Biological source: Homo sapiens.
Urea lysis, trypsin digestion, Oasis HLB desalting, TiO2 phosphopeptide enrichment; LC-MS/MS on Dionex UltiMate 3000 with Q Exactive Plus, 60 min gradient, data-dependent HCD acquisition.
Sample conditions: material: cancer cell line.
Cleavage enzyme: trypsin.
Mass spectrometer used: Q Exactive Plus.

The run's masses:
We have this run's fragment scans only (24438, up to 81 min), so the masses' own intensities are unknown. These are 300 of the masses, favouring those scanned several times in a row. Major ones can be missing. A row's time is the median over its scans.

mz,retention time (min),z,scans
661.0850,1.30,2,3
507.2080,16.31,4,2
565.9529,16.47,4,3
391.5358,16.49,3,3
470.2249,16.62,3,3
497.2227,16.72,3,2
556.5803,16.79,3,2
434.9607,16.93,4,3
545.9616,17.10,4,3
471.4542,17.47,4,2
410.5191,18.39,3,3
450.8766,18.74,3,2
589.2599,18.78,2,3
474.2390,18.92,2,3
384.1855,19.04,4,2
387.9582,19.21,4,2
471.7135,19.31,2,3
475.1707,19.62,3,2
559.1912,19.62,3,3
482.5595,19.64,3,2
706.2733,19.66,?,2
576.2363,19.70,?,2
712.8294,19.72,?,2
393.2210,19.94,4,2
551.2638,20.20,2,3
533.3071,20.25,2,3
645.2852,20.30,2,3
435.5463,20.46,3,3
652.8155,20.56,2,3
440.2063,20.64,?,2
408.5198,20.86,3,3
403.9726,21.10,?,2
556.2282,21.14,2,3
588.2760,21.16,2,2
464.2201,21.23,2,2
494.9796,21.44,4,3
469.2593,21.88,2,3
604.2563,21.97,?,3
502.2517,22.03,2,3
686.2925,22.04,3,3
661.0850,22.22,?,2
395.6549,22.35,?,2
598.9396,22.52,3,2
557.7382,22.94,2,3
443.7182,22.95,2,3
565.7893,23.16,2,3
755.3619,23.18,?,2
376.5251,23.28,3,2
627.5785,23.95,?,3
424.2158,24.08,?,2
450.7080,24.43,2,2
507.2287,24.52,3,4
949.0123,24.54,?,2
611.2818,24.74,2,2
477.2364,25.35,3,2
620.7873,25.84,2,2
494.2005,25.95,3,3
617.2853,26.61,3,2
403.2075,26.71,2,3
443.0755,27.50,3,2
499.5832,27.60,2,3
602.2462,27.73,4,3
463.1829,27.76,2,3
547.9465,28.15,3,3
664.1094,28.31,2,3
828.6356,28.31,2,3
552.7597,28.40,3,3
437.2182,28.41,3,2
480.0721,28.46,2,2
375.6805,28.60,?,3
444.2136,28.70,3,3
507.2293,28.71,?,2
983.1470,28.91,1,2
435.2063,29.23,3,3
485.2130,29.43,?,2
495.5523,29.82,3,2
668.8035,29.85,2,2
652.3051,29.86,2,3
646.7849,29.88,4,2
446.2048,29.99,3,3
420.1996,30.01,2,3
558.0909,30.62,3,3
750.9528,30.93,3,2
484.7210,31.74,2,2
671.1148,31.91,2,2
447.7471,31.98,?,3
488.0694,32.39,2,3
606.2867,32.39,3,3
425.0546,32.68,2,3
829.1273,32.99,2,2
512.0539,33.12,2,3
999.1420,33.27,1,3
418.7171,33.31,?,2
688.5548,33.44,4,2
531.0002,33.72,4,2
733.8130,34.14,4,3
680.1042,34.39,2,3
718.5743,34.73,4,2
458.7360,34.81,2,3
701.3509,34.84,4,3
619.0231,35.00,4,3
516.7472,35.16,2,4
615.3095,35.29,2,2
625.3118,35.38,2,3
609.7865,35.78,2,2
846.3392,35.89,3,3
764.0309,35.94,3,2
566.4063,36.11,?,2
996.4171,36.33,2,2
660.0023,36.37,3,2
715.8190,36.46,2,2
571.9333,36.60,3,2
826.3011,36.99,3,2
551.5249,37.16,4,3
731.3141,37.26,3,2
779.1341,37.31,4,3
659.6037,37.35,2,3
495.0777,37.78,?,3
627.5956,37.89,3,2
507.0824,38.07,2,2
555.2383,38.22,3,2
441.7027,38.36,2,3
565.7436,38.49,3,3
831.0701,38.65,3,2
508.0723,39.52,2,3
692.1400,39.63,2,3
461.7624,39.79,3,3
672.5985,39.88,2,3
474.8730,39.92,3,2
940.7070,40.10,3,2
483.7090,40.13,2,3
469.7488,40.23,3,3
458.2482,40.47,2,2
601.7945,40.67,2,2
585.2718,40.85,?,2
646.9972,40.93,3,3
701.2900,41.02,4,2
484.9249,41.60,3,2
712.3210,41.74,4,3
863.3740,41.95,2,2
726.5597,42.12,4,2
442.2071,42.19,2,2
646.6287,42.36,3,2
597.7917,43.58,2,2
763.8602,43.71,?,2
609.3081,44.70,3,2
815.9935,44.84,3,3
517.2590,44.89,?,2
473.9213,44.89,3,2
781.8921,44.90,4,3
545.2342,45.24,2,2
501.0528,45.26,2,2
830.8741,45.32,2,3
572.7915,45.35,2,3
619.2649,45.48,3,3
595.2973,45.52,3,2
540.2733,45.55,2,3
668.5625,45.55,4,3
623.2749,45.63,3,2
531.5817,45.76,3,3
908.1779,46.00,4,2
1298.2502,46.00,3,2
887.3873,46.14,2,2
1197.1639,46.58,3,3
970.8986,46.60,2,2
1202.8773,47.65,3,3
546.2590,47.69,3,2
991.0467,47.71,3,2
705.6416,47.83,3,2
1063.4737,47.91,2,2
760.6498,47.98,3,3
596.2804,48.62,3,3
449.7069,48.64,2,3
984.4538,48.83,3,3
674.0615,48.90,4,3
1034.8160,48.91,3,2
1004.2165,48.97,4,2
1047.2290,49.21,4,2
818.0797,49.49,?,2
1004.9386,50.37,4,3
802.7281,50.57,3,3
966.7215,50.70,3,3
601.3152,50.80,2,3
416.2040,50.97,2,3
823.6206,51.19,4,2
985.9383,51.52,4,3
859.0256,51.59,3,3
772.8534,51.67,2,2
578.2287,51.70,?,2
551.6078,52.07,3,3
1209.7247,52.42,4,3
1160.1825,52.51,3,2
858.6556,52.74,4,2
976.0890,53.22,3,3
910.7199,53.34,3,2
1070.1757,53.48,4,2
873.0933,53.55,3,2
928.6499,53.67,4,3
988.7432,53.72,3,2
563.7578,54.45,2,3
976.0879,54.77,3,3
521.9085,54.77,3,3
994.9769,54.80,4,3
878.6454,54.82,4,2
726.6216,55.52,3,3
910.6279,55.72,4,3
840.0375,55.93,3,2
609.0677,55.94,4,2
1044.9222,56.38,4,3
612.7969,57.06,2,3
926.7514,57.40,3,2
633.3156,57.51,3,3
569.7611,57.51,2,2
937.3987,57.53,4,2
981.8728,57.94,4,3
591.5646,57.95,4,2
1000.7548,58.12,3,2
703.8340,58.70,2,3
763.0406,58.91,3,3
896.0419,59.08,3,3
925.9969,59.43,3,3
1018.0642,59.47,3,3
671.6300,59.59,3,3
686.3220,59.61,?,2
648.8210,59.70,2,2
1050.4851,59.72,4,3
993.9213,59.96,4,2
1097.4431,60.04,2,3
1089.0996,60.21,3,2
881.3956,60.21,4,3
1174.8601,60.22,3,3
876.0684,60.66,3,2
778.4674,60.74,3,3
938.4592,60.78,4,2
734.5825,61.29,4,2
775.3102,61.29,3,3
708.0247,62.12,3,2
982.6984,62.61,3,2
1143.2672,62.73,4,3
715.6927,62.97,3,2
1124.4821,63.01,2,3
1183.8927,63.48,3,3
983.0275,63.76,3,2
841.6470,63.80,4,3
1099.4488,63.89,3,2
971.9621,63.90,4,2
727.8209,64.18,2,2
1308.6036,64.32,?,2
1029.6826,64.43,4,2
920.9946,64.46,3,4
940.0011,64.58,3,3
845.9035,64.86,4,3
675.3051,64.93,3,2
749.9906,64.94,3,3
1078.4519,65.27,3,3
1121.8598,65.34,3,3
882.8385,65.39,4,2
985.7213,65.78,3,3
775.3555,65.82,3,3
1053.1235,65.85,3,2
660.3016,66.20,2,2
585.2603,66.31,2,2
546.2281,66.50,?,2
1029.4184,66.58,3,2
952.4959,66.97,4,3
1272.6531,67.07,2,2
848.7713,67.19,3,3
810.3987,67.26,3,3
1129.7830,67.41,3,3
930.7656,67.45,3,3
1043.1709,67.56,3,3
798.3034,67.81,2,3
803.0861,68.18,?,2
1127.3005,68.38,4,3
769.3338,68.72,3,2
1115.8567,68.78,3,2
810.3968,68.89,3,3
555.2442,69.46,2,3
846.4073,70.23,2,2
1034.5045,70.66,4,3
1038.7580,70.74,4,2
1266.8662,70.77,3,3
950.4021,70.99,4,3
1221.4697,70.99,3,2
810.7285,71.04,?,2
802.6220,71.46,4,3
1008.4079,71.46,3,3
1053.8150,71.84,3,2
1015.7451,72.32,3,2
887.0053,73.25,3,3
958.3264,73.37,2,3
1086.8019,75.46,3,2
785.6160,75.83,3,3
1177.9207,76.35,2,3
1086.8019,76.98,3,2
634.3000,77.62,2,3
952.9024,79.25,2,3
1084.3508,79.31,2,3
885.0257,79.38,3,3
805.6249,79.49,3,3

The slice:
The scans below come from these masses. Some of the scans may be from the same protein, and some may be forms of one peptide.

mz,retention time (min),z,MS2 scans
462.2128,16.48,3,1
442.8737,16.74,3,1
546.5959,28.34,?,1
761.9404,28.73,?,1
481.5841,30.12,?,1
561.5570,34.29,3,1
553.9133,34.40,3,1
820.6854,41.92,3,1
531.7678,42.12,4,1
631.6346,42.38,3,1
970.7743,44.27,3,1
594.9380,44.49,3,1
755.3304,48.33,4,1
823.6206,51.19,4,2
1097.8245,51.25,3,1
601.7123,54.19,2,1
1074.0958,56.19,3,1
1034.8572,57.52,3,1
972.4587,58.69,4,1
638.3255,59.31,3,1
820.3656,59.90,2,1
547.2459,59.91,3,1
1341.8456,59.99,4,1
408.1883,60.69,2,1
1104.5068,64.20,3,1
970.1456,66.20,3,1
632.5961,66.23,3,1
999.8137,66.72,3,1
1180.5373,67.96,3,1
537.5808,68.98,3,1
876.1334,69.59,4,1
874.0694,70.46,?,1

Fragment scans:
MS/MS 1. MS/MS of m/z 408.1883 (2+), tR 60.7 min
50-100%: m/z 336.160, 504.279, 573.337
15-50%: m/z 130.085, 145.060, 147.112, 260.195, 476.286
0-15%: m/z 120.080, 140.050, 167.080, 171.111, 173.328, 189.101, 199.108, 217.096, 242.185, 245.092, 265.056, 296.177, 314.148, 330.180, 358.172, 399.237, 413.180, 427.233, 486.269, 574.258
Assignments:
147.112	y1
260.195	y2
574.258	y4
336.160	y5(2+)
145.060	b2
130.085	y1-NH3
242.185	y2-H2O
476.286	y4-H3PO4
573.337	y5-H3PO4
265.056	PS[+79.9663] internal
120.080	imm(F)
Best candidate: GSPS[+79.9663]FLK [probable]
Protein: Protein FAM83B (FAM83B, Q5T0W9)

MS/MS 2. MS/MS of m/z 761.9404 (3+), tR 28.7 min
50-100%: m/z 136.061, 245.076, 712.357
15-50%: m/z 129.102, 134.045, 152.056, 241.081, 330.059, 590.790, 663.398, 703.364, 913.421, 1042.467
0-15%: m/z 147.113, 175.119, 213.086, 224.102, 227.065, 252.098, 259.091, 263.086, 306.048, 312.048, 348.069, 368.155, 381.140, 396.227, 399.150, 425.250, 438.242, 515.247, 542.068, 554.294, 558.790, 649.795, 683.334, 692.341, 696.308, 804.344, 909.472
Assignments:
134.045	y1
263.086	y2
425.250	b4
554.294	b5
683.334	b6
913.421	b8
1042.467	b9
245.076	y2-H2O
Best candidate: KPAQEETEETS[+79.9663]SQES[+79.9663]AEED [outside chance]; else KPAQEETEETSS[+79.9663]QES[+79.9663]AEED [outside chance]; else KPAQEETEETS[+79.9663]S[+79.9663]QESAEED [outside chance]; else KPAQEETEET[+79.9663]SSQES[+79.9663]AEED [outside chance]
Same sequence; the site is what is uncertain.
Protein: High mobility group protein HMGI-C (HMGA2, P52926), if the peptide is right

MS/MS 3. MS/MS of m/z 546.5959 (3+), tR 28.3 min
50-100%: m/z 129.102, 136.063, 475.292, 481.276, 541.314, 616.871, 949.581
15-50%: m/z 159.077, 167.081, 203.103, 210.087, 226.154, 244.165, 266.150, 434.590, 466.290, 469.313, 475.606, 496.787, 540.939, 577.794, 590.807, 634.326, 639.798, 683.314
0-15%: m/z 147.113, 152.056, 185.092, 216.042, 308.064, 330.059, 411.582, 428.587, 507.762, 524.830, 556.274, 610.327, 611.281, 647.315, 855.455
Assignments:
147.113	y1
244.165	y2
469.313	y4
949.581	y9
475.292	y9(2+)
524.830	y10(2+)
616.871	y12(2+)
411.582	y12(3+)
129.102	y1-H2O
226.154	y2-H2O
466.290	y9-H2O(2+)
308.064	b3-H3PO4
481.276	PGPTK internal
Best candidate: S[+79.9663]AS[+79.9663]PSVPGPTKPKPK [probable]
Protein: Histone-lysine N-methyltransferase 2A (KMT2A, Q03164)

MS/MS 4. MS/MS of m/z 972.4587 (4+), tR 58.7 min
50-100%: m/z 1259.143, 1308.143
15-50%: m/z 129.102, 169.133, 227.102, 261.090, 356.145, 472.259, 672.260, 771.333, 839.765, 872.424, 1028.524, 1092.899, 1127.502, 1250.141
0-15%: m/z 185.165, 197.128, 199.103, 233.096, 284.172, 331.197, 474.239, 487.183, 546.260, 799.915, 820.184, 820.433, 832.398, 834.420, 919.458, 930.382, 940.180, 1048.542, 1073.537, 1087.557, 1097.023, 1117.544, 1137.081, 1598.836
Assignments:
284.172	y2
1598.836	y14
799.915	y14(2+)
1097.023	y19(2+)
1308.143	y23(2+)
872.424	y23(3+)
261.090	b2
129.102	y1-H2O
834.420	y15-H3PO4(2+)
1259.143	y23-H3PO4(2+)
233.096	a2
356.145	PEE internal
487.183	PEEM internal
672.260	PEEMGQ internal
Best candidate: MELGAPEEMGQVPPLDSRPSS[+79.9663]PALYFTHDASLVHK [uncertain]
Protein: TSC22 domain family protein 4 (TSC22D4, Q9Y3Q8), if the peptide is right

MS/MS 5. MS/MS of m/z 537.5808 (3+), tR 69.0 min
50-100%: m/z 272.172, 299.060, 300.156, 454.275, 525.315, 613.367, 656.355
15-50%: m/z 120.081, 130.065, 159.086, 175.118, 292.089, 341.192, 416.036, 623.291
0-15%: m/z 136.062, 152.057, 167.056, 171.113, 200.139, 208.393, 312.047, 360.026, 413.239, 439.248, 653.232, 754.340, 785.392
Assignments:
175.118	y1
272.172	y2
623.291	y5
754.340	y6
171.113	b2
300.156	b3
413.239	b4
341.192	y3-H3PO4
454.275	y4-H3PO4
525.315	y5-H3PO4
656.355	y6-H3PO4
785.392	y7-H3PO4
Best candidate: LGELWEEMALS[+79.9663]PR [secure]
Protein: G patch domain-containing protein 2-like (GPATCH2L, Q9NWQ4)

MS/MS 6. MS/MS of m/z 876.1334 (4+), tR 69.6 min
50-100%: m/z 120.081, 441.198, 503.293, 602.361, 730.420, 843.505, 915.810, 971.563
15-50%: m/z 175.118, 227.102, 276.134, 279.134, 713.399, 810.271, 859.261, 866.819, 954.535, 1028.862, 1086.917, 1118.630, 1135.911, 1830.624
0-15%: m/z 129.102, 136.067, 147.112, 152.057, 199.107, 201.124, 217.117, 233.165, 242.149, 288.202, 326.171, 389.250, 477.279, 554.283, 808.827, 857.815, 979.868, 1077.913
Assignments:
175.118	y1
288.202	y2
389.250	y3
503.293	y4
602.361	y5
730.420	y6
843.505	y7
971.563	y8
1118.630	y9
859.261	b15(2+)
1830.624	b16
915.810	b16(2+)
1028.862	b18(2+)
1135.911	b20(2+)
713.399	y6-NH3
954.535	y8-NH3
477.279	y8-H2O(2+)
810.271	b15-H3PO4(2+)
866.819	b16-H3PO4(2+)
979.868	b18-H3PO4(2+)
1086.917	b20-H3PO4(2+)
199.107	PE-CO internal
227.102	PE internal
242.149	QL internal
276.134	FQ internal
326.171	DIP internal
441.198	PEVD internal
554.283	PEVDL internal
120.081	imm(F)
Best candidate: KTS[+79.9663]DDGGDS[+79.9663]PEHDTDIPEVDLFQLQVNTLR [uncertain]; else KT[+79.9663]SDDGGDS[+79.9663]PEHDTDIPEVDLFQLQVNTLR [outside chance]; else KTSDDGGDS[+79.9663]PEHDT[+79.9663]DIPEVDLFQLQVNTLR [outside chance]; else KT[+79.9663]S[+79.9663]DDGGDSPEHDTDIPEVDLFQLQVNTLR [outside chance]
Same sequence; the site is what is uncertain.
Protein: Histone deacetylase complex subunit SAP30L (SAP30L, Q9HAJ7)

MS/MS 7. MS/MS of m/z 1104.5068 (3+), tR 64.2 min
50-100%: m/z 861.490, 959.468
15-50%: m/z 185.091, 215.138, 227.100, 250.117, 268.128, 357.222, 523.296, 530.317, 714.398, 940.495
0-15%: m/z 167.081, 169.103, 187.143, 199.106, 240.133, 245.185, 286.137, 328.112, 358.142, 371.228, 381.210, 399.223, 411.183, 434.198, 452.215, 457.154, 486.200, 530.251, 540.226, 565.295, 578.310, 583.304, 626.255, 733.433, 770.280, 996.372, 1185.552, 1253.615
Assignments:
245.185	y2
530.317	y5
714.398	y7
940.495	y9
1253.615	y12
357.222	b3
959.468	b8
1185.552	b10
523.296	b5-H3PO4
733.433	b7-H3PO4
861.490	b8-H3PO4
167.081	PS-H2O internal
185.091	PS internal
187.143	TL-CO internal
199.106	TP internal
215.138	TL internal
227.100	PE internal
268.128	PST-H2O internal
286.137	PST internal
328.112	PDD internal
358.142	PEM internal
399.223	PSTL internal
411.183	PSEP internal
457.154	PDDE internal
486.200	QPEM internal
540.226	PSEPE internal
565.295	PLQPE internal
583.304	PSPSTL internal
Best candidate: SRIPS[+79.9663]PLQPEMQGTPDDEPSEPEPSPSTLI [probable]
Protein: Protein lin-37 homolog (LIN37, Q96GY3)

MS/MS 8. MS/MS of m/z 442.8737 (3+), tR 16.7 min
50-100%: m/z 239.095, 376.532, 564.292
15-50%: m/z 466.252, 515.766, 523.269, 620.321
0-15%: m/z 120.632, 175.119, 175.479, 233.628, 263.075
Assignments:
175.119	y1
466.252	y4
233.628	y4(2+)
523.269	y5
620.321	y6
515.766	y10-H3PO4(2+)
564.292	y11-H3PO4(2+)
Best candidate: TPGRQS[+79.9663]PGPGHR [secure]
Protein: Axin-1 (AXIN1, O15169)

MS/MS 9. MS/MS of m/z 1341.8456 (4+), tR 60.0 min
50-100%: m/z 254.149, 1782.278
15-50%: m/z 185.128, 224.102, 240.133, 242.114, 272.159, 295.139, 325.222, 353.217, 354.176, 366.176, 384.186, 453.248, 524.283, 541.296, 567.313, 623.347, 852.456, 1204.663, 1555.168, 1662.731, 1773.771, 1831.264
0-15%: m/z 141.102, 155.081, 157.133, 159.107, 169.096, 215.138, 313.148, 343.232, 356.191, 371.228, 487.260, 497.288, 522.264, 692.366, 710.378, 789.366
Assignments: -
Best candidate: unassigned

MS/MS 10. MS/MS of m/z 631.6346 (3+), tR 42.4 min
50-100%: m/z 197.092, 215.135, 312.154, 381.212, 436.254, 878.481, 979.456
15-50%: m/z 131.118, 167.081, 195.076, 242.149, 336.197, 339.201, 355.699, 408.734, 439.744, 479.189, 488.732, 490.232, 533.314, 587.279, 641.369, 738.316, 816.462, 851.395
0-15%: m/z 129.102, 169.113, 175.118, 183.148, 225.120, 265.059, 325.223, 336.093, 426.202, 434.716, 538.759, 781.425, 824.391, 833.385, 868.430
Assignments:
215.135	y2
479.189	y4
242.149	b2
851.395	b7
426.202	b7(2+)
979.456	b8
490.232	b8(2+)
538.759	b9(2+)
587.279	b10(2+)
381.212	y4-H3PO4
816.462	y8-H3PO4
225.120	b2-NH3
833.385	b7-H2O
339.201	PLQ internal
436.254	QPPL internal
Best candidate: LQQQHSEQPPLQPS[+79.9663]PV [probable]
Protein: Torsin-1A-interacting protein 1 (TOR1AIP1, Q5JTV8)

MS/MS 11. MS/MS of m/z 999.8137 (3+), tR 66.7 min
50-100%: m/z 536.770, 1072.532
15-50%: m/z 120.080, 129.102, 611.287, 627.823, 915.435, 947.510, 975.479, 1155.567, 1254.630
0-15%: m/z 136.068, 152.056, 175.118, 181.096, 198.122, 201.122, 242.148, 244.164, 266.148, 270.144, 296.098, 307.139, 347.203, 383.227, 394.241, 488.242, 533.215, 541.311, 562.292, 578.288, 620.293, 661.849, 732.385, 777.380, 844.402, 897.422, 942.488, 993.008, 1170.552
Assignments:
175.118	y1
347.203	y3
562.292	y5
777.380	y7
975.479	y9
488.242	y9(2+)
1072.532	y10
536.770	y10(2+)
383.227	b4
844.402	b8
915.435	b9
1170.552	b12
1155.567	y11-H3PO4
578.288	y11-H3PO4(2+)
1254.630	y12-H3PO4
627.823	y12-H3PO4(2+)
993.008	y19-H3PO4(2+)
897.422	b9-H2O
242.148	LQ internal
270.144	PTA internal
533.215	PFGC[+57.0215]A internal
120.080	imm(F)
Best candidate: LPTAPFGC[+57.0215]APGTSFLQVT[+79.9663]PPTSQNTTAR [probable]
Protein: Zinc finger protein 280C (ZNF280C, Q8ND82)

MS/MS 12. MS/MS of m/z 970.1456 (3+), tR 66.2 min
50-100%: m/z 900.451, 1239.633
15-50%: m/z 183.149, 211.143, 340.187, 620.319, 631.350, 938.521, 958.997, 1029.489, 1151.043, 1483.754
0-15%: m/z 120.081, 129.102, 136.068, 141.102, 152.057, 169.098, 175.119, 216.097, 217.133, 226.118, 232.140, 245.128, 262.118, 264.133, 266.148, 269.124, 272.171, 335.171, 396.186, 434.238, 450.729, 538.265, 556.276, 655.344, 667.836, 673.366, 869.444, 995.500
Assignments:
175.119	y1
631.350	y7
900.451	y10
450.729	y10(2+)
1029.489	y11
1239.633	y13
620.319	y13(2+)
1483.754	y15
958.997	y20(2+)
556.276	b7
655.344	b8
396.186	b5-H2O
538.265	b7-H2O
141.102	PA-CO internal
169.098	PA internal
183.149	PL-CO internal
211.143	PL internal
217.133	PF-CO internal
245.128	PF internal
266.148	PPA internal
340.187	PLE internal
434.238	PPAPA internal
120.081	imm(F)
Best candidate: EVAGGAAVGLS[+79.9663]PPAPAPFPLEPGDAATAAAR [probable]
Protein: Homeobox protein SIX4 (SIX4, Q9UIU6)

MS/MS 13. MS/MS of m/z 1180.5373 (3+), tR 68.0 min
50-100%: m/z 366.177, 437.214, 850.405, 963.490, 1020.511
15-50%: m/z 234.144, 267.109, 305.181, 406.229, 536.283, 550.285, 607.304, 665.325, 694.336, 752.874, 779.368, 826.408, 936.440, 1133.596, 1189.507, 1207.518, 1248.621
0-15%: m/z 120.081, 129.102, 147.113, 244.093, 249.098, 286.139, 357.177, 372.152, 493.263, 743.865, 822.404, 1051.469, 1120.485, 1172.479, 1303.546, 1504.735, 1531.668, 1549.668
Assignments:
147.113	y1
234.144	y2
305.181	y3
406.229	y4
493.263	y5
550.285	y6
607.304	y7
694.336	y8
936.440	y10
1051.469	y11
267.109	b2
366.177	b3
437.214	b4
536.283	b5
665.325	b6
779.368	b7
850.405	b8
963.490	b9
1020.511	b10
1133.596	b11
1248.621	b12
1504.735	b14
752.874	b14(2+)
826.408	b15(2+)
129.102	y1-H2O
1120.485	y12-H3PO4
1207.518	y13-H3PO4
1549.668	y16-H3PO4
249.098	b2-H2O
743.865	b14-H2O(2+)
244.093	EN internal
286.139	GLD internal
357.177	LDQ internal
372.152	DQQ internal
120.081	imm(F)
Best candidate: [+42.0106]-SHVAVENALGLDQQFAGLDLNSS[+79.9663]DNQSGGSTASK [probable]; else [+42.0106]-SHVAVENALGLDQQFAGLDLNS[+79.9663]SDNQSGGSTASK [outside chance]
Same sequence; the site is what is uncertain.
Protein: ATP-dependent RNA helicase DDX3X (DDX3X, O00571)

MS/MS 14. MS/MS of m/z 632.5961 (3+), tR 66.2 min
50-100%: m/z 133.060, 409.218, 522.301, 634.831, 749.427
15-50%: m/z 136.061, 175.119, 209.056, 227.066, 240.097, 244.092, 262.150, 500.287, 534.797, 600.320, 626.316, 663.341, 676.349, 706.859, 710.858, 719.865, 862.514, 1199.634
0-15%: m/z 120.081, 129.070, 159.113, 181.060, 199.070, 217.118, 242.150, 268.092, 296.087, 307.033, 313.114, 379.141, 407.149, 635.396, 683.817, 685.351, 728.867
Assignments:
175.119	y1
262.150	y2
409.218	y3
522.301	y4
749.427	y6
862.514	y7
500.287	y8(2+)
244.092	b2
534.797	y9-H3PO4(2+)
1199.634	y10-H3PO4
600.320	y10-H3PO4(2+)
683.817	y11-H3PO4(2+)
227.066	b2-NH3
313.114	b3-H2O
120.081	imm(F)
Best candidate: DQSTS[+79.9663]MS[+79.9663]HINLLFSR [favoured]; else DQS[+79.9663]TSMS[+79.9663]HINLLFSR [outside chance]; else DQST[+79.9663]SMS[+79.9663]HINLLFSR [outside chance]
Same sequence; the site is what is uncertain.
Protein: Protein FAM171A1 (FAM171A1, Q5VUB5)

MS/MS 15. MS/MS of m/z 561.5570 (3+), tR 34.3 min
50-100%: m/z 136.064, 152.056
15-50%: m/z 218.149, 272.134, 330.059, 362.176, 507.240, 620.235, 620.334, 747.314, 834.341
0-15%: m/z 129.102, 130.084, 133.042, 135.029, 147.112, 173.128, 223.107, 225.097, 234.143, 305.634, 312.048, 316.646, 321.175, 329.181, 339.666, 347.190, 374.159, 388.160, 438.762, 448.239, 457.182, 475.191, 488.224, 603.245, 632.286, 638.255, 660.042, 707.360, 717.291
Assignments:
147.112	y1
218.149	y2
347.190	y3
448.239	y4
388.160	b3
475.191	b4
638.255	b5
129.102	y1-H2O
130.084	y1-NH3
329.181	y3-H2O
632.286	y6-H3PO4
316.646	y6-H3PO4(2+)
747.314	y7-H3PO4
374.159	y7-H3PO4(2+)
834.341	y8-H3PO4
457.182	b4-H2O
223.107	a2
Best candidate: YSHSYLSDS[+79.9663]DTEAK [secure]
Protein: Unconventional myosin-XVIIIa (MYO18A, Q92614)

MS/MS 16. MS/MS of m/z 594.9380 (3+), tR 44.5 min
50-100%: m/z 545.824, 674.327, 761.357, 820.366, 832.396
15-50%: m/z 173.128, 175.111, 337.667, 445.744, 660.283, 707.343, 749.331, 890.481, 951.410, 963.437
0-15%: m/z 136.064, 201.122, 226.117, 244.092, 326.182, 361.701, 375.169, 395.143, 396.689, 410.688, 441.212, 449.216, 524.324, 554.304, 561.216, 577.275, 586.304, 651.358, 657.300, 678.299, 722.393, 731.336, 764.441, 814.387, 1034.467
Assignments: -
Best candidate: no peptide assigned

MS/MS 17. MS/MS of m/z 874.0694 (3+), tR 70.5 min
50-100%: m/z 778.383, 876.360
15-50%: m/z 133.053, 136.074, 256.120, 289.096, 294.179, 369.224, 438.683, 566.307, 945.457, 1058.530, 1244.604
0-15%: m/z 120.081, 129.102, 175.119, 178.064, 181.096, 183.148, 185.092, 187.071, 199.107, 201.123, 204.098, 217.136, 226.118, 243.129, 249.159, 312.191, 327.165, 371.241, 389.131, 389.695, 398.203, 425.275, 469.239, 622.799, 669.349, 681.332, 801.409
Assignments:
175.119	y1
369.224	y3
876.360	y7
438.683	y7(2+)
199.107	b2
312.191	b3
425.275	b4
669.349	b6
945.457	b8
1058.530	b9
1244.604	b11
566.307	y5-H3PO4
681.332	y6-H3PO4
778.383	y7-H3PO4
389.695	y7-H3PO4(2+)
181.096	b2-H2O
294.179	b3-H2O
187.071	EG internal
289.096	C[+57.0215]Q internal
120.081	imm(F)
Best candidate: TPILEDFELEGVC[+57.0215]QLPDQS[+79.9663]PPR [secure]
Protein: Treslin (TICRR, Q7Z2Z1)

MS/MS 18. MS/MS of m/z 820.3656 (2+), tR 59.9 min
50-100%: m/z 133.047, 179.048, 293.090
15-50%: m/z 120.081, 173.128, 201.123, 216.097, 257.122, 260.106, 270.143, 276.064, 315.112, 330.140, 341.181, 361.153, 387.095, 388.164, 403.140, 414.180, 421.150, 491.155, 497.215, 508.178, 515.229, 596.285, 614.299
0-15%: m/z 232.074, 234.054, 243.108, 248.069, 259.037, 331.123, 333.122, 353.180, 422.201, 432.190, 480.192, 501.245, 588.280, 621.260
Assignments:
179.048	y1
293.090	y2
421.150	y3
508.178	y4
621.260	y5
201.123	b2
361.153	b3
432.190	b4
276.064	y2-NH3
403.140	y3-H2O
491.155	y4-NH3
414.180	b4-H2O
515.229	b5-H2O
614.299	b6-H2O
173.128	a2
216.097	SQ internal
232.074	C[+57.0215]A internal
243.108	QN internal
257.122	QQ internal
260.106	MQ internal
315.112	C[+57.0215]AT-H2O internal
330.140	SQN internal
333.122	C[+57.0215]AT internal
388.164	MQQ internal
501.245	MQQL internal
Best candidate: SLC[+57.0215]ATVMQQLSQNC[+57.0215] [secure]
Protein: Replication factor C subunit 4 (RFC4, P35249)

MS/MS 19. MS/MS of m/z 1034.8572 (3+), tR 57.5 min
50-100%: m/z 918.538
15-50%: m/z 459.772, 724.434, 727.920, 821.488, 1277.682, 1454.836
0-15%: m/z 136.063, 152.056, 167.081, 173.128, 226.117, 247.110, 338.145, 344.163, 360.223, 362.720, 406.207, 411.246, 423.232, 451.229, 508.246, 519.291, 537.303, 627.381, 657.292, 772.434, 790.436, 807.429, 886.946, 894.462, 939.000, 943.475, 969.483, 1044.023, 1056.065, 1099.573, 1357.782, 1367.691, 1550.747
Assignments:
360.223	y4
627.381	y7
724.434	y8
362.720	y8(2+)
821.488	y9
411.246	y9(2+)
918.538	y10
459.772	y10(2+)
1357.782	y15
1454.836	y16
727.920	y16(2+)
939.000	y20(2+)
1056.065	y22(2+)
1099.573	y23(2+)
1277.682	y27(2+)
338.145	b4-H3PO4
451.229	b5-H3PO4
508.246	b6-H3PO4
807.429	b9-H3PO4
894.462	b10-H3PO4
1550.747	b16-H3PO4
1044.023	b22-H3PO4(2+)
519.291	PPPGLG internal
537.303	PPAASI internal
657.292	PHGPHM internal
Best candidate: NS[+79.9663]PGLGSLVSPHGPHMPPAASIPPPPGLGGVK [probable]
Protein: RING finger protein 214 (RNF214, Q8ND24)

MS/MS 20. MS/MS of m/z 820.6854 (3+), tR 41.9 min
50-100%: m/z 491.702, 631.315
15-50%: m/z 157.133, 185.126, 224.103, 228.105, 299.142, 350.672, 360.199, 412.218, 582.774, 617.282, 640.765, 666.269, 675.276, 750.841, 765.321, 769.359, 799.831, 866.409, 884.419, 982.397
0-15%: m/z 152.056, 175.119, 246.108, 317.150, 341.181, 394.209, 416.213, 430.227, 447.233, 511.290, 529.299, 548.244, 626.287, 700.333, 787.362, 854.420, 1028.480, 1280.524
Assignments:
175.119	y1
360.199	y3
447.233	y4
631.315	y6
982.397	y9
491.702	y9(2+)
1280.524	y13
640.765	y13(2+)
185.126	b2
430.227	b5
529.299	b6
700.333	y7-H3PO4
350.672	y7-H3PO4(2+)
787.362	y8-H3PO4
884.419	y9-H3PO4
1028.480	y11-H3PO4
675.276	y14-H3PO4(2+)
341.181	b4-H2O
412.218	b5-H2O
511.290	b6-H2O
157.133	a2
246.108	SSA internal
Best candidate: ALSSAVQASPTS[+79.9663]PGGSPSS[+79.9663]PSSGQR [favoured]; else ALSSAVQAS[+79.9663]PTSPGGSPSS[+79.9663]PSSGQR [outside chance]
Same sequence; the site is what is uncertain.
Protein: Histone-lysine N-methyltransferase 2A (KMT2A, Q03164)

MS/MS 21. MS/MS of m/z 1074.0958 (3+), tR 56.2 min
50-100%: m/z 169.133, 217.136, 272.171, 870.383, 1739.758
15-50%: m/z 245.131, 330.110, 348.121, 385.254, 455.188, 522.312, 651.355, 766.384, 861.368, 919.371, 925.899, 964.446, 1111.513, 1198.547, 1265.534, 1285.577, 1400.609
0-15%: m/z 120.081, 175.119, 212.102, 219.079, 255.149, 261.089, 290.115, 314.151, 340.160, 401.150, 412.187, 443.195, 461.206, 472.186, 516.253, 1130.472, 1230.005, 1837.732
Assignments:
175.119	y1
272.171	y2
385.254	y3
522.312	y4
651.355	y5
766.384	y6
919.371	y15(2+)
245.131	b2
461.206	b4
1837.732	b16
964.446	y8-H3PO4
1111.513	y9-H3PO4
1198.547	y10-H3PO4
1285.577	y11-H3PO4
1400.609	y12-H3PO4
1739.758	y15-H3PO4
870.383	y15-H3PO4(2+)
1130.472	y19-H3PO4(2+)
443.195	b4-H2O
217.136	a2
212.102	PN internal
219.079	SM internal
261.089	ME internal
290.115	SMA internal
330.110	MES-H2O internal
340.160	PNQ internal
348.121	MES internal
455.188	PNQD internal
120.081	imm(F)
Best candidate: LMESMAAEEDFEPNQDSSFS[+79.9663]EDEHLPR [secure]
Protein: Trinucleotide repeat-containing gene 18 protein (TNRC18, O15417)

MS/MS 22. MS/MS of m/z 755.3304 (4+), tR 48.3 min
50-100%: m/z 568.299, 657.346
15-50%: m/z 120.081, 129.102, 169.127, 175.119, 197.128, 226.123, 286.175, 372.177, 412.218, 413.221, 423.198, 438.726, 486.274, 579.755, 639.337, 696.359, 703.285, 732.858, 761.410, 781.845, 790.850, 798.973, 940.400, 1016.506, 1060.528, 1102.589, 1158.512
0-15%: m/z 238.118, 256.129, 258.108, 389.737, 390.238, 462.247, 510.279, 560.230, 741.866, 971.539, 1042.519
Assignments:
175.119	y1
462.247	y3
696.359	y5
1158.512	y9
579.755	y9(2+)
560.230	y13(3+)
703.285	b7
1060.528	y9-H3PO4
790.850	y13-H3PO4(2+)
940.400	b10-H2O
238.118	PAS-H2O internal
256.129	PAS internal
258.108	ADA internal
286.175	VVS internal
412.218	VSPQ internal
Best candidate: TSADAQEPASPVVSPQQS[+79.9663]PPTS[+79.9663]PHTWR [outside chance]; else TSADAQEPASPVVS[+79.9663]PQQSPPTS[+79.9663]PHTWR [outside chance]; else TSADAQEPAS[+79.9663]PVVSPQQSPPTS[+79.9663]PHTWR [outside chance]
Same sequence; the site is what is uncertain.
Protein: RalBP1-associated Eps domain-containing protein 1 (REPS1, Q96D71), if the peptide is right

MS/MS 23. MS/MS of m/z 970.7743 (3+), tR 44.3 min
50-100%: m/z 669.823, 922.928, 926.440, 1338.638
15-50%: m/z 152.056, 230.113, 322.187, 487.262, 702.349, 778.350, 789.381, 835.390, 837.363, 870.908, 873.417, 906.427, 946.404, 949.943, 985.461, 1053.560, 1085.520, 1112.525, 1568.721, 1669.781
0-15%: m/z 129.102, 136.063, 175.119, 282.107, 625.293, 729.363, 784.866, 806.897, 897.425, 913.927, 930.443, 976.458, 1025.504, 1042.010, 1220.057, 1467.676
Assignments:
175.119	y1
487.262	y4
702.349	y7
789.381	y8
926.440	y9
1025.504	y10
1338.638	y13
669.823	y13(2+)
1467.676	y14
1568.721	y15
784.866	y15(2+)
1669.781	y16
835.390	y16(2+)
870.908	y17(2+)
906.427	y18(2+)
949.943	y19(2+)
985.461	y20(2+)
1042.010	y21(2+)
1085.520	y22(2+)
230.113	b2
897.425	y18-H2O(2+)
976.458	y20-H2O(2+)
Best candidate: TQS[+79.9663]GSSLSLASAATTEPESVHSGGTPSQR [uncertain]; else TQSGS[+79.9663]SLSLASAATTEPESVHSGGTPSQR [outside chance]; else TQSGSS[+79.9663]LSLASAATTEPESVHSGGTPSQR [outside chance]
Same sequence; the site is what is uncertain.
Protein: Calmodulin-regulated spectrin-associated protein 1 (CAMSAP1, Q5T5Y3)

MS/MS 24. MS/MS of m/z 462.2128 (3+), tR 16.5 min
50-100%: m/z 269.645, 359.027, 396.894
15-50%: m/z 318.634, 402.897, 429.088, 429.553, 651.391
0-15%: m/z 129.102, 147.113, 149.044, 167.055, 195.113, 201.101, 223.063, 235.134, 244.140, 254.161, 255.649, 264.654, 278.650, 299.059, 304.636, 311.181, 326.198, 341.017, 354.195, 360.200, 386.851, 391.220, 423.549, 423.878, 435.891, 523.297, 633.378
Assignments:
147.113	y1
651.391	y6
326.198	y6(2+)
244.140	b2
129.102	y1-H2O
235.134	b4-H3PO4(2+)
318.634	b5-H3PO4(2+)
429.553	p-H3PO4(3+)
311.181	PGR internal
Best candidate: SRS[+79.9663]RS[+79.9663]PGRPPK [favoured]; else S[+79.9663]RSRS[+79.9663]PGRPPK [outside chance]
Same sequence; the site is what is uncertain.
Protein: Delta(14)-sterol reductase LBR (LBR, Q14739)

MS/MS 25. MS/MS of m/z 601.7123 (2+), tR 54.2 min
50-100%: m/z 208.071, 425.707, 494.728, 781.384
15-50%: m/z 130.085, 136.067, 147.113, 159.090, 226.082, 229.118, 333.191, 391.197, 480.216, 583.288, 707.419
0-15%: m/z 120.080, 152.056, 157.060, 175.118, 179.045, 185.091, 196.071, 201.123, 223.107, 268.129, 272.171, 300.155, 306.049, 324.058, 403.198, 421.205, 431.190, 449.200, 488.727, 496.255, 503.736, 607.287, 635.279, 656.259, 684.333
Assignments:
147.113	y1
333.191	y2
496.255	y3
583.288	y4
684.333	y5
781.384	y6
391.197	y6(2+)
130.085	y1-NH3
425.707	y7-H3PO4(2+)
157.060	b2-H3PO4
324.058	b3-H3PO4
449.200	PTSY internal
635.279	PTSYW internal
159.090	imm(W)
Best candidate: S[+79.9663]SS[+79.9663]PTSYWK [favoured]; else SS[+79.9663]S[+79.9663]PTSYWK [outside chance]
Same sequence; the site is what is uncertain.
Protein: Unconventional myosin-XVIIIa (MYO18A, Q92614)

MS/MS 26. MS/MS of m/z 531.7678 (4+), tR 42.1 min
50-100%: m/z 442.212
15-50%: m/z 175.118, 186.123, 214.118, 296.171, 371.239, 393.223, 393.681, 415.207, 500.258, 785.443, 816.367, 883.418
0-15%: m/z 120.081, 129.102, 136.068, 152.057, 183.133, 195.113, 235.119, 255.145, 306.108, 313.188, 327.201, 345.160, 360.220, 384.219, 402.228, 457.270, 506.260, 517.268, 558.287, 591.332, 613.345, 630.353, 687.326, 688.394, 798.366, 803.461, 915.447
Assignments:
175.118	y1
371.239	y3
186.123	y3(2+)
345.160	y5(2+)
393.681	y6(2+)
883.418	y7
442.212	y7(2+)
558.287	b5
687.326	b6
816.367	b7
915.447	b8
591.332	y5-H3PO4
296.171	y5-H3PO4(2+)
688.394	y6-H3PO4
785.443	y7-H3PO4
393.223	y7-H3PO4(2+)
798.366	b7-H2O
195.113	PP internal
214.118	VN internal
235.119	PH internal
313.188	VNV internal
327.201	NVI internal
Best candidate: KSNLDEEVNVIPPHT[+79.9663]PVR [secure]
Protein: Retinoblastoma-associated protein (RB1, P06400)

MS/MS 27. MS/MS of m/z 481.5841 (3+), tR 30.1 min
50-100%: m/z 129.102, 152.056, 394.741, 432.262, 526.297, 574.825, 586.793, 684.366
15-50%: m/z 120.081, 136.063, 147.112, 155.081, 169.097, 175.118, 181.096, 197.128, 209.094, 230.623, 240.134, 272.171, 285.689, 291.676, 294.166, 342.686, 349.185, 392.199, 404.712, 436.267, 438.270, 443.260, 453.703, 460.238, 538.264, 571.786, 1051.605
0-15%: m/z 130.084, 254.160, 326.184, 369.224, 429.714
Assignments:
147.112	y1
443.260	y4
684.366	y7
342.686	y7(2+)
526.297	y11(2+)
574.825	y12(2+)
129.102	y1-H2O
130.084	y1-NH3
197.128	b2-H3PO4
240.134	PAA internal
538.264	PGSPQA internal
Best candidate: IT[+79.9663]PPAAKPGSPQAK [probable]
Protein: Nuclear pore complex protein Nup214 (NUP214, P35658)

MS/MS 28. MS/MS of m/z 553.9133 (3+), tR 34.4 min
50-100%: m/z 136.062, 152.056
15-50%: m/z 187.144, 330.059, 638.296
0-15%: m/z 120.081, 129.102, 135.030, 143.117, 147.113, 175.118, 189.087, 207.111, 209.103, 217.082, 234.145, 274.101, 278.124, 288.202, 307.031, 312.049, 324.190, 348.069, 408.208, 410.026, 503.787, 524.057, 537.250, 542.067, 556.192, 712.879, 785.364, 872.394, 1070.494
Assignments:
147.113	y1
234.145	y2
408.208	y4
537.250	y5
638.296	y6
785.364	y7
872.394	y8
1070.494	y10
129.102	y1-H2O
187.144	a2
120.081	imm(F)
Best candidate: TIAHS[+79.9663]PTSFTESSSK [probable]; else T[+79.9663]IAHSPTSFTESSSK [outside chance]
Same sequence; the site is what is uncertain.
Protein: Histone-lysine N-methyltransferase 2A (KMT2A, Q03164)

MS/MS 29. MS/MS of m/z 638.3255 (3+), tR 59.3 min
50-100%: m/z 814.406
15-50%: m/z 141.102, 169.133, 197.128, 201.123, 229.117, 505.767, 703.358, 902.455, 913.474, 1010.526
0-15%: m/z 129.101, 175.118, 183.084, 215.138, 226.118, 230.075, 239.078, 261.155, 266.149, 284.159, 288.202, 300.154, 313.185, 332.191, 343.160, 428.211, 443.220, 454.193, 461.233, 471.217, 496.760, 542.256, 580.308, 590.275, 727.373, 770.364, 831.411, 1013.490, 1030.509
Assignments:
261.155	y2
332.191	y3
461.233	y4
590.275	y5
703.358	y6
831.411	y7
902.455	y8
1030.509	y9
229.117	b2
300.154	b3
428.211	b4
770.364	b7
129.101	y1-H2O
443.220	y4-H2O
1013.490	y9-NH3
201.123	a2
230.075	ND internal
313.185	LAQ internal
343.160	IND internal
471.217	QIND internal
Best candidate: DLAQINDLQAQLEEANK [secure]
Protein: Unconventional myosin-XVIIIa (MYO18A, Q92614)

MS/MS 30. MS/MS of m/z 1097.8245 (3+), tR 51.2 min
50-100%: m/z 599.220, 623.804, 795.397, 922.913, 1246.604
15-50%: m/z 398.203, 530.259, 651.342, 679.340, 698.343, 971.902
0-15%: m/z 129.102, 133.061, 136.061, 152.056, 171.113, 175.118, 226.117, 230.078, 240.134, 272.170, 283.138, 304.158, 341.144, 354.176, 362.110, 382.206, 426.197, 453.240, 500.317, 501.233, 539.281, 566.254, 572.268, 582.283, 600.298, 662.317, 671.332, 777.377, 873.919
Assignments:
175.118	y1
304.158	y2
530.259	y4
698.343	y6
795.397	y7
398.203	y7(2+)
1246.604	y11
623.804	y11(2+)
971.902	y17(2+)
171.113	b2
600.298	b7
671.332	b8
777.377	y7-H2O
922.913	y17-H3PO4(2+)
582.283	b7-H2O
226.117	PQ internal
240.134	AAP internal
283.138	PQG internal
341.144	GGPE internal
354.176	APQG internal
362.110	PPS[+79.9663] internal
566.254	PQGGPE internal
Best candidate: VAESAAAAPQGGPELPPS[+79.9663]PAS[+79.9663]PPEQPPAPEER [probable]
Protein: PWWP domain-containing protein 2A (PWWP2A, Q96N64)

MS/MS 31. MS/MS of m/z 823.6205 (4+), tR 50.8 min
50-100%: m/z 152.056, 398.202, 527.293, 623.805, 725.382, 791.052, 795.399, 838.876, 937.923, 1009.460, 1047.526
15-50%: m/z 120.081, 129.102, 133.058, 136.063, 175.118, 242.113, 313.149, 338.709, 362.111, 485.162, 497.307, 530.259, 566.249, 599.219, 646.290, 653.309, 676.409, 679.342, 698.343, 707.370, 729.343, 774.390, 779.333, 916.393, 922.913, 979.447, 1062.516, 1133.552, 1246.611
Same neutral mass as scan 30, at another charge and at about the same time. The peaks in common include that scan's y1, y4, y6, y7, y7(2+), y11 and y11(2+).
Assignments:
175.118	y1
530.259	y4
698.343	y6
795.399	y7
398.202	y7(2+)
1246.611	y11
623.805	y11(2+)
922.913	y17-H3PO4(2+)
979.447	y18-H3PO4(2+)
362.111	PPS[+79.9663] internal
Best candidate: VAESAAAAPQGGPELPPS[+79.9663]PAS[+79.9663]PPEQPPAPEER [uncertain]
Protein: PWWP domain-containing protein 2A (PWWP2A, Q96N64), if the peptide is right

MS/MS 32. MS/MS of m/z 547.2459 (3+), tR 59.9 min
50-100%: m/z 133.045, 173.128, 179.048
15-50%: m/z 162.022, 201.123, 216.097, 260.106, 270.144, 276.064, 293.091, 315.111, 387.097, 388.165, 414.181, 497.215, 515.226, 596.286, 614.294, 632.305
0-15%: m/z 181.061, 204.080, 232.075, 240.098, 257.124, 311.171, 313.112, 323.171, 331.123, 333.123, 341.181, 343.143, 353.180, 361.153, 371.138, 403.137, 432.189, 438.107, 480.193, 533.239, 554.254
Same neutral mass as scan 18, at another charge and at about the same time. The peaks in common include scan 18's b2, b3, b4, y1 and y2.
Assignments:
179.048	y1
293.091	y2
201.123	b2
361.153	b3
432.189	b4
533.239	b5
632.305	b6
276.064	y2-NH3
403.137	y3-H2O
343.143	b3-H2O
414.181	b4-H2O
515.226	b5-H2O
614.294	b6-H2O
173.128	a2
204.080	C[+57.0215]A-CO internal
216.097	SQ internal
232.075	C[+57.0215]A internal
257.124	QQ internal
260.106	MQ internal
315.111	C[+57.0215]AT-H2O internal
333.123	C[+57.0215]AT internal
388.165	MQQ internal
Best candidate: SLC[+57.0215]ATVMQQLSQNC[+57.0215] [secure]
Protein: Replication factor C subunit 4 (RFC4, P35249)

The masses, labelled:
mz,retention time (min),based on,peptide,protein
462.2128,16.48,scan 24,SRS[+79.9663]RS[+79.9663]PGRPPK (site uncertain),LBR
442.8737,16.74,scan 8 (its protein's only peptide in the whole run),TPGRQS[+79.9663]PGPGHR,AXIN1 (rests on one peptide)
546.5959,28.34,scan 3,S[+79.9663]AS[+79.9663]PSVPGPTKPKPK,KMT2A
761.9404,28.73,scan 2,KPAQEETEETS[+79.9663]SQES[+79.9663]AEED (only a guess),"HMGA2, if the peptide is right"
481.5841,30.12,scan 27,IT[+79.9663]PPAAKPGSPQAK,NUP214
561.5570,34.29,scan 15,YSHSYLSDS[+79.9663]DTEAK,MYO18A
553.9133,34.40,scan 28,TIAHS[+79.9663]PTSFTESSSK (site uncertain),KMT2A
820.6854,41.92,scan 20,ALSSAVQASPTS[+79.9663]PGGSPSS[+79.9663]PSSGQR (site uncertain),KMT2A
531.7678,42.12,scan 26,KSNLDEEVNVIPPHT[+79.9663]PVR,RB1
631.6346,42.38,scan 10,LQQQHSEQPPLQPS[+79.9663]PV,TOR1AIP1
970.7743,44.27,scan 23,TQS[+79.9663]GSSLSLASAATTEPESVHSGGTPSQR (site uncertain),CAMSAP1
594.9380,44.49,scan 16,unknown,-
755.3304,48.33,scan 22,TSADAQEPASPVVSPQQS[+79.9663]PPTS[+79.9663]PHTWR (only a guess),"REPS1, if the peptide is right"
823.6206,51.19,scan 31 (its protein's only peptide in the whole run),VAESAAAAPQGGPELPPS[+79.9663]PAS[+79.9663]PPEQPPAPEER (uncertain),"PWWP2A, if the peptide is right (rests on one peptide)"
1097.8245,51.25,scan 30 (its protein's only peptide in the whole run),VAESAAAAPQGGPELPPS[+79.9663]PAS[+79.9663]PPEQPPAPEER,PWWP2A (rests on one peptide)
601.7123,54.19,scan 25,S[+79.9663]SS[+79.9663]PTSYWK (site uncertain),MYO18A
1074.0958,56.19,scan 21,LMESMAAEEDFEPNQDSSFS[+79.9663]EDEHLPR,TNRC18
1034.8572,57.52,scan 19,NS[+79.9663]PGLGSLVSPHGPHMPPAASIPPPPGLGGVK,RNF214
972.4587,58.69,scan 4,MELGAPEEMGQVPPLDSRPSS[+79.9663]PALYFTHDASLVHK (uncertain),"TSC22D4, if the peptide is right"
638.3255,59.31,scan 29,DLAQINDLQAQLEEANK,MYO18A
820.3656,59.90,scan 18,SLC[+57.0215]ATVMQQLSQNC[+57.0215],RFC4
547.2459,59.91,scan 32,SLC[+57.0215]ATVMQQLSQNC[+57.0215],RFC4
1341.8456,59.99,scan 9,unknown,-
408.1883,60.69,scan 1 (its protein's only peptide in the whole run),GSPS[+79.9663]FLK,FAM83B (rests on one peptide)
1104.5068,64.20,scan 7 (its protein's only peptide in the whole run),SRIPS[+79.9663]PLQPEMQGTPDDEPSEPEPSPSTLI,LIN37 (rests on one peptide)
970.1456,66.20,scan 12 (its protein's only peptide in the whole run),EVAGGAAVGLS[+79.9663]PPAPAPFPLEPGDAATAAAR,SIX4 (rests on one peptide)
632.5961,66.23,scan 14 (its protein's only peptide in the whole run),DQSTS[+79.9663]MS[+79.9663]HINLLFSR (site uncertain),FAM171A1 (rests on one peptide)
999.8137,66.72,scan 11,LPTAPFGC[+57.0215]APGTSFLQVT[+79.9663]PPTSQNTTAR,ZNF280C
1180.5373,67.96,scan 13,[+42.0106]-SHVAVENALGLDQQFAGLDLNSS[+79.9663]DNQSGGSTASK (site uncertain),DDX3X
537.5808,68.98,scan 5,LGELWEEMALS[+79.9663]PR,GPATCH2L
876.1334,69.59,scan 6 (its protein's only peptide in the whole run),KTS[+79.9663]DDGGDS[+79.9663]PEHDTDIPEVDLFQLQVNTLR (site uncertain),SAP30L (rests on one peptide)
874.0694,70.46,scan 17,TPILEDFELEGVC[+57.0215]QLPDQS[+79.9663]PPR,TICRR

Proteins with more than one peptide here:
- Scans 3, 20 and 28: 3 peptides of Histone-lysine N-methyltransferase 2A (KMT2A, Q03164). These scans cover residues 2094-2108 and 3500-3539 of its 3969 residues.
- Scans 15, 25 and 29: 3 peptides of Unconventional myosin-XVIIIa (MYO18A, Q92614). These scans cover residues 1772-1788, 2005-2013 and 2035-2048 of its 2054 residues.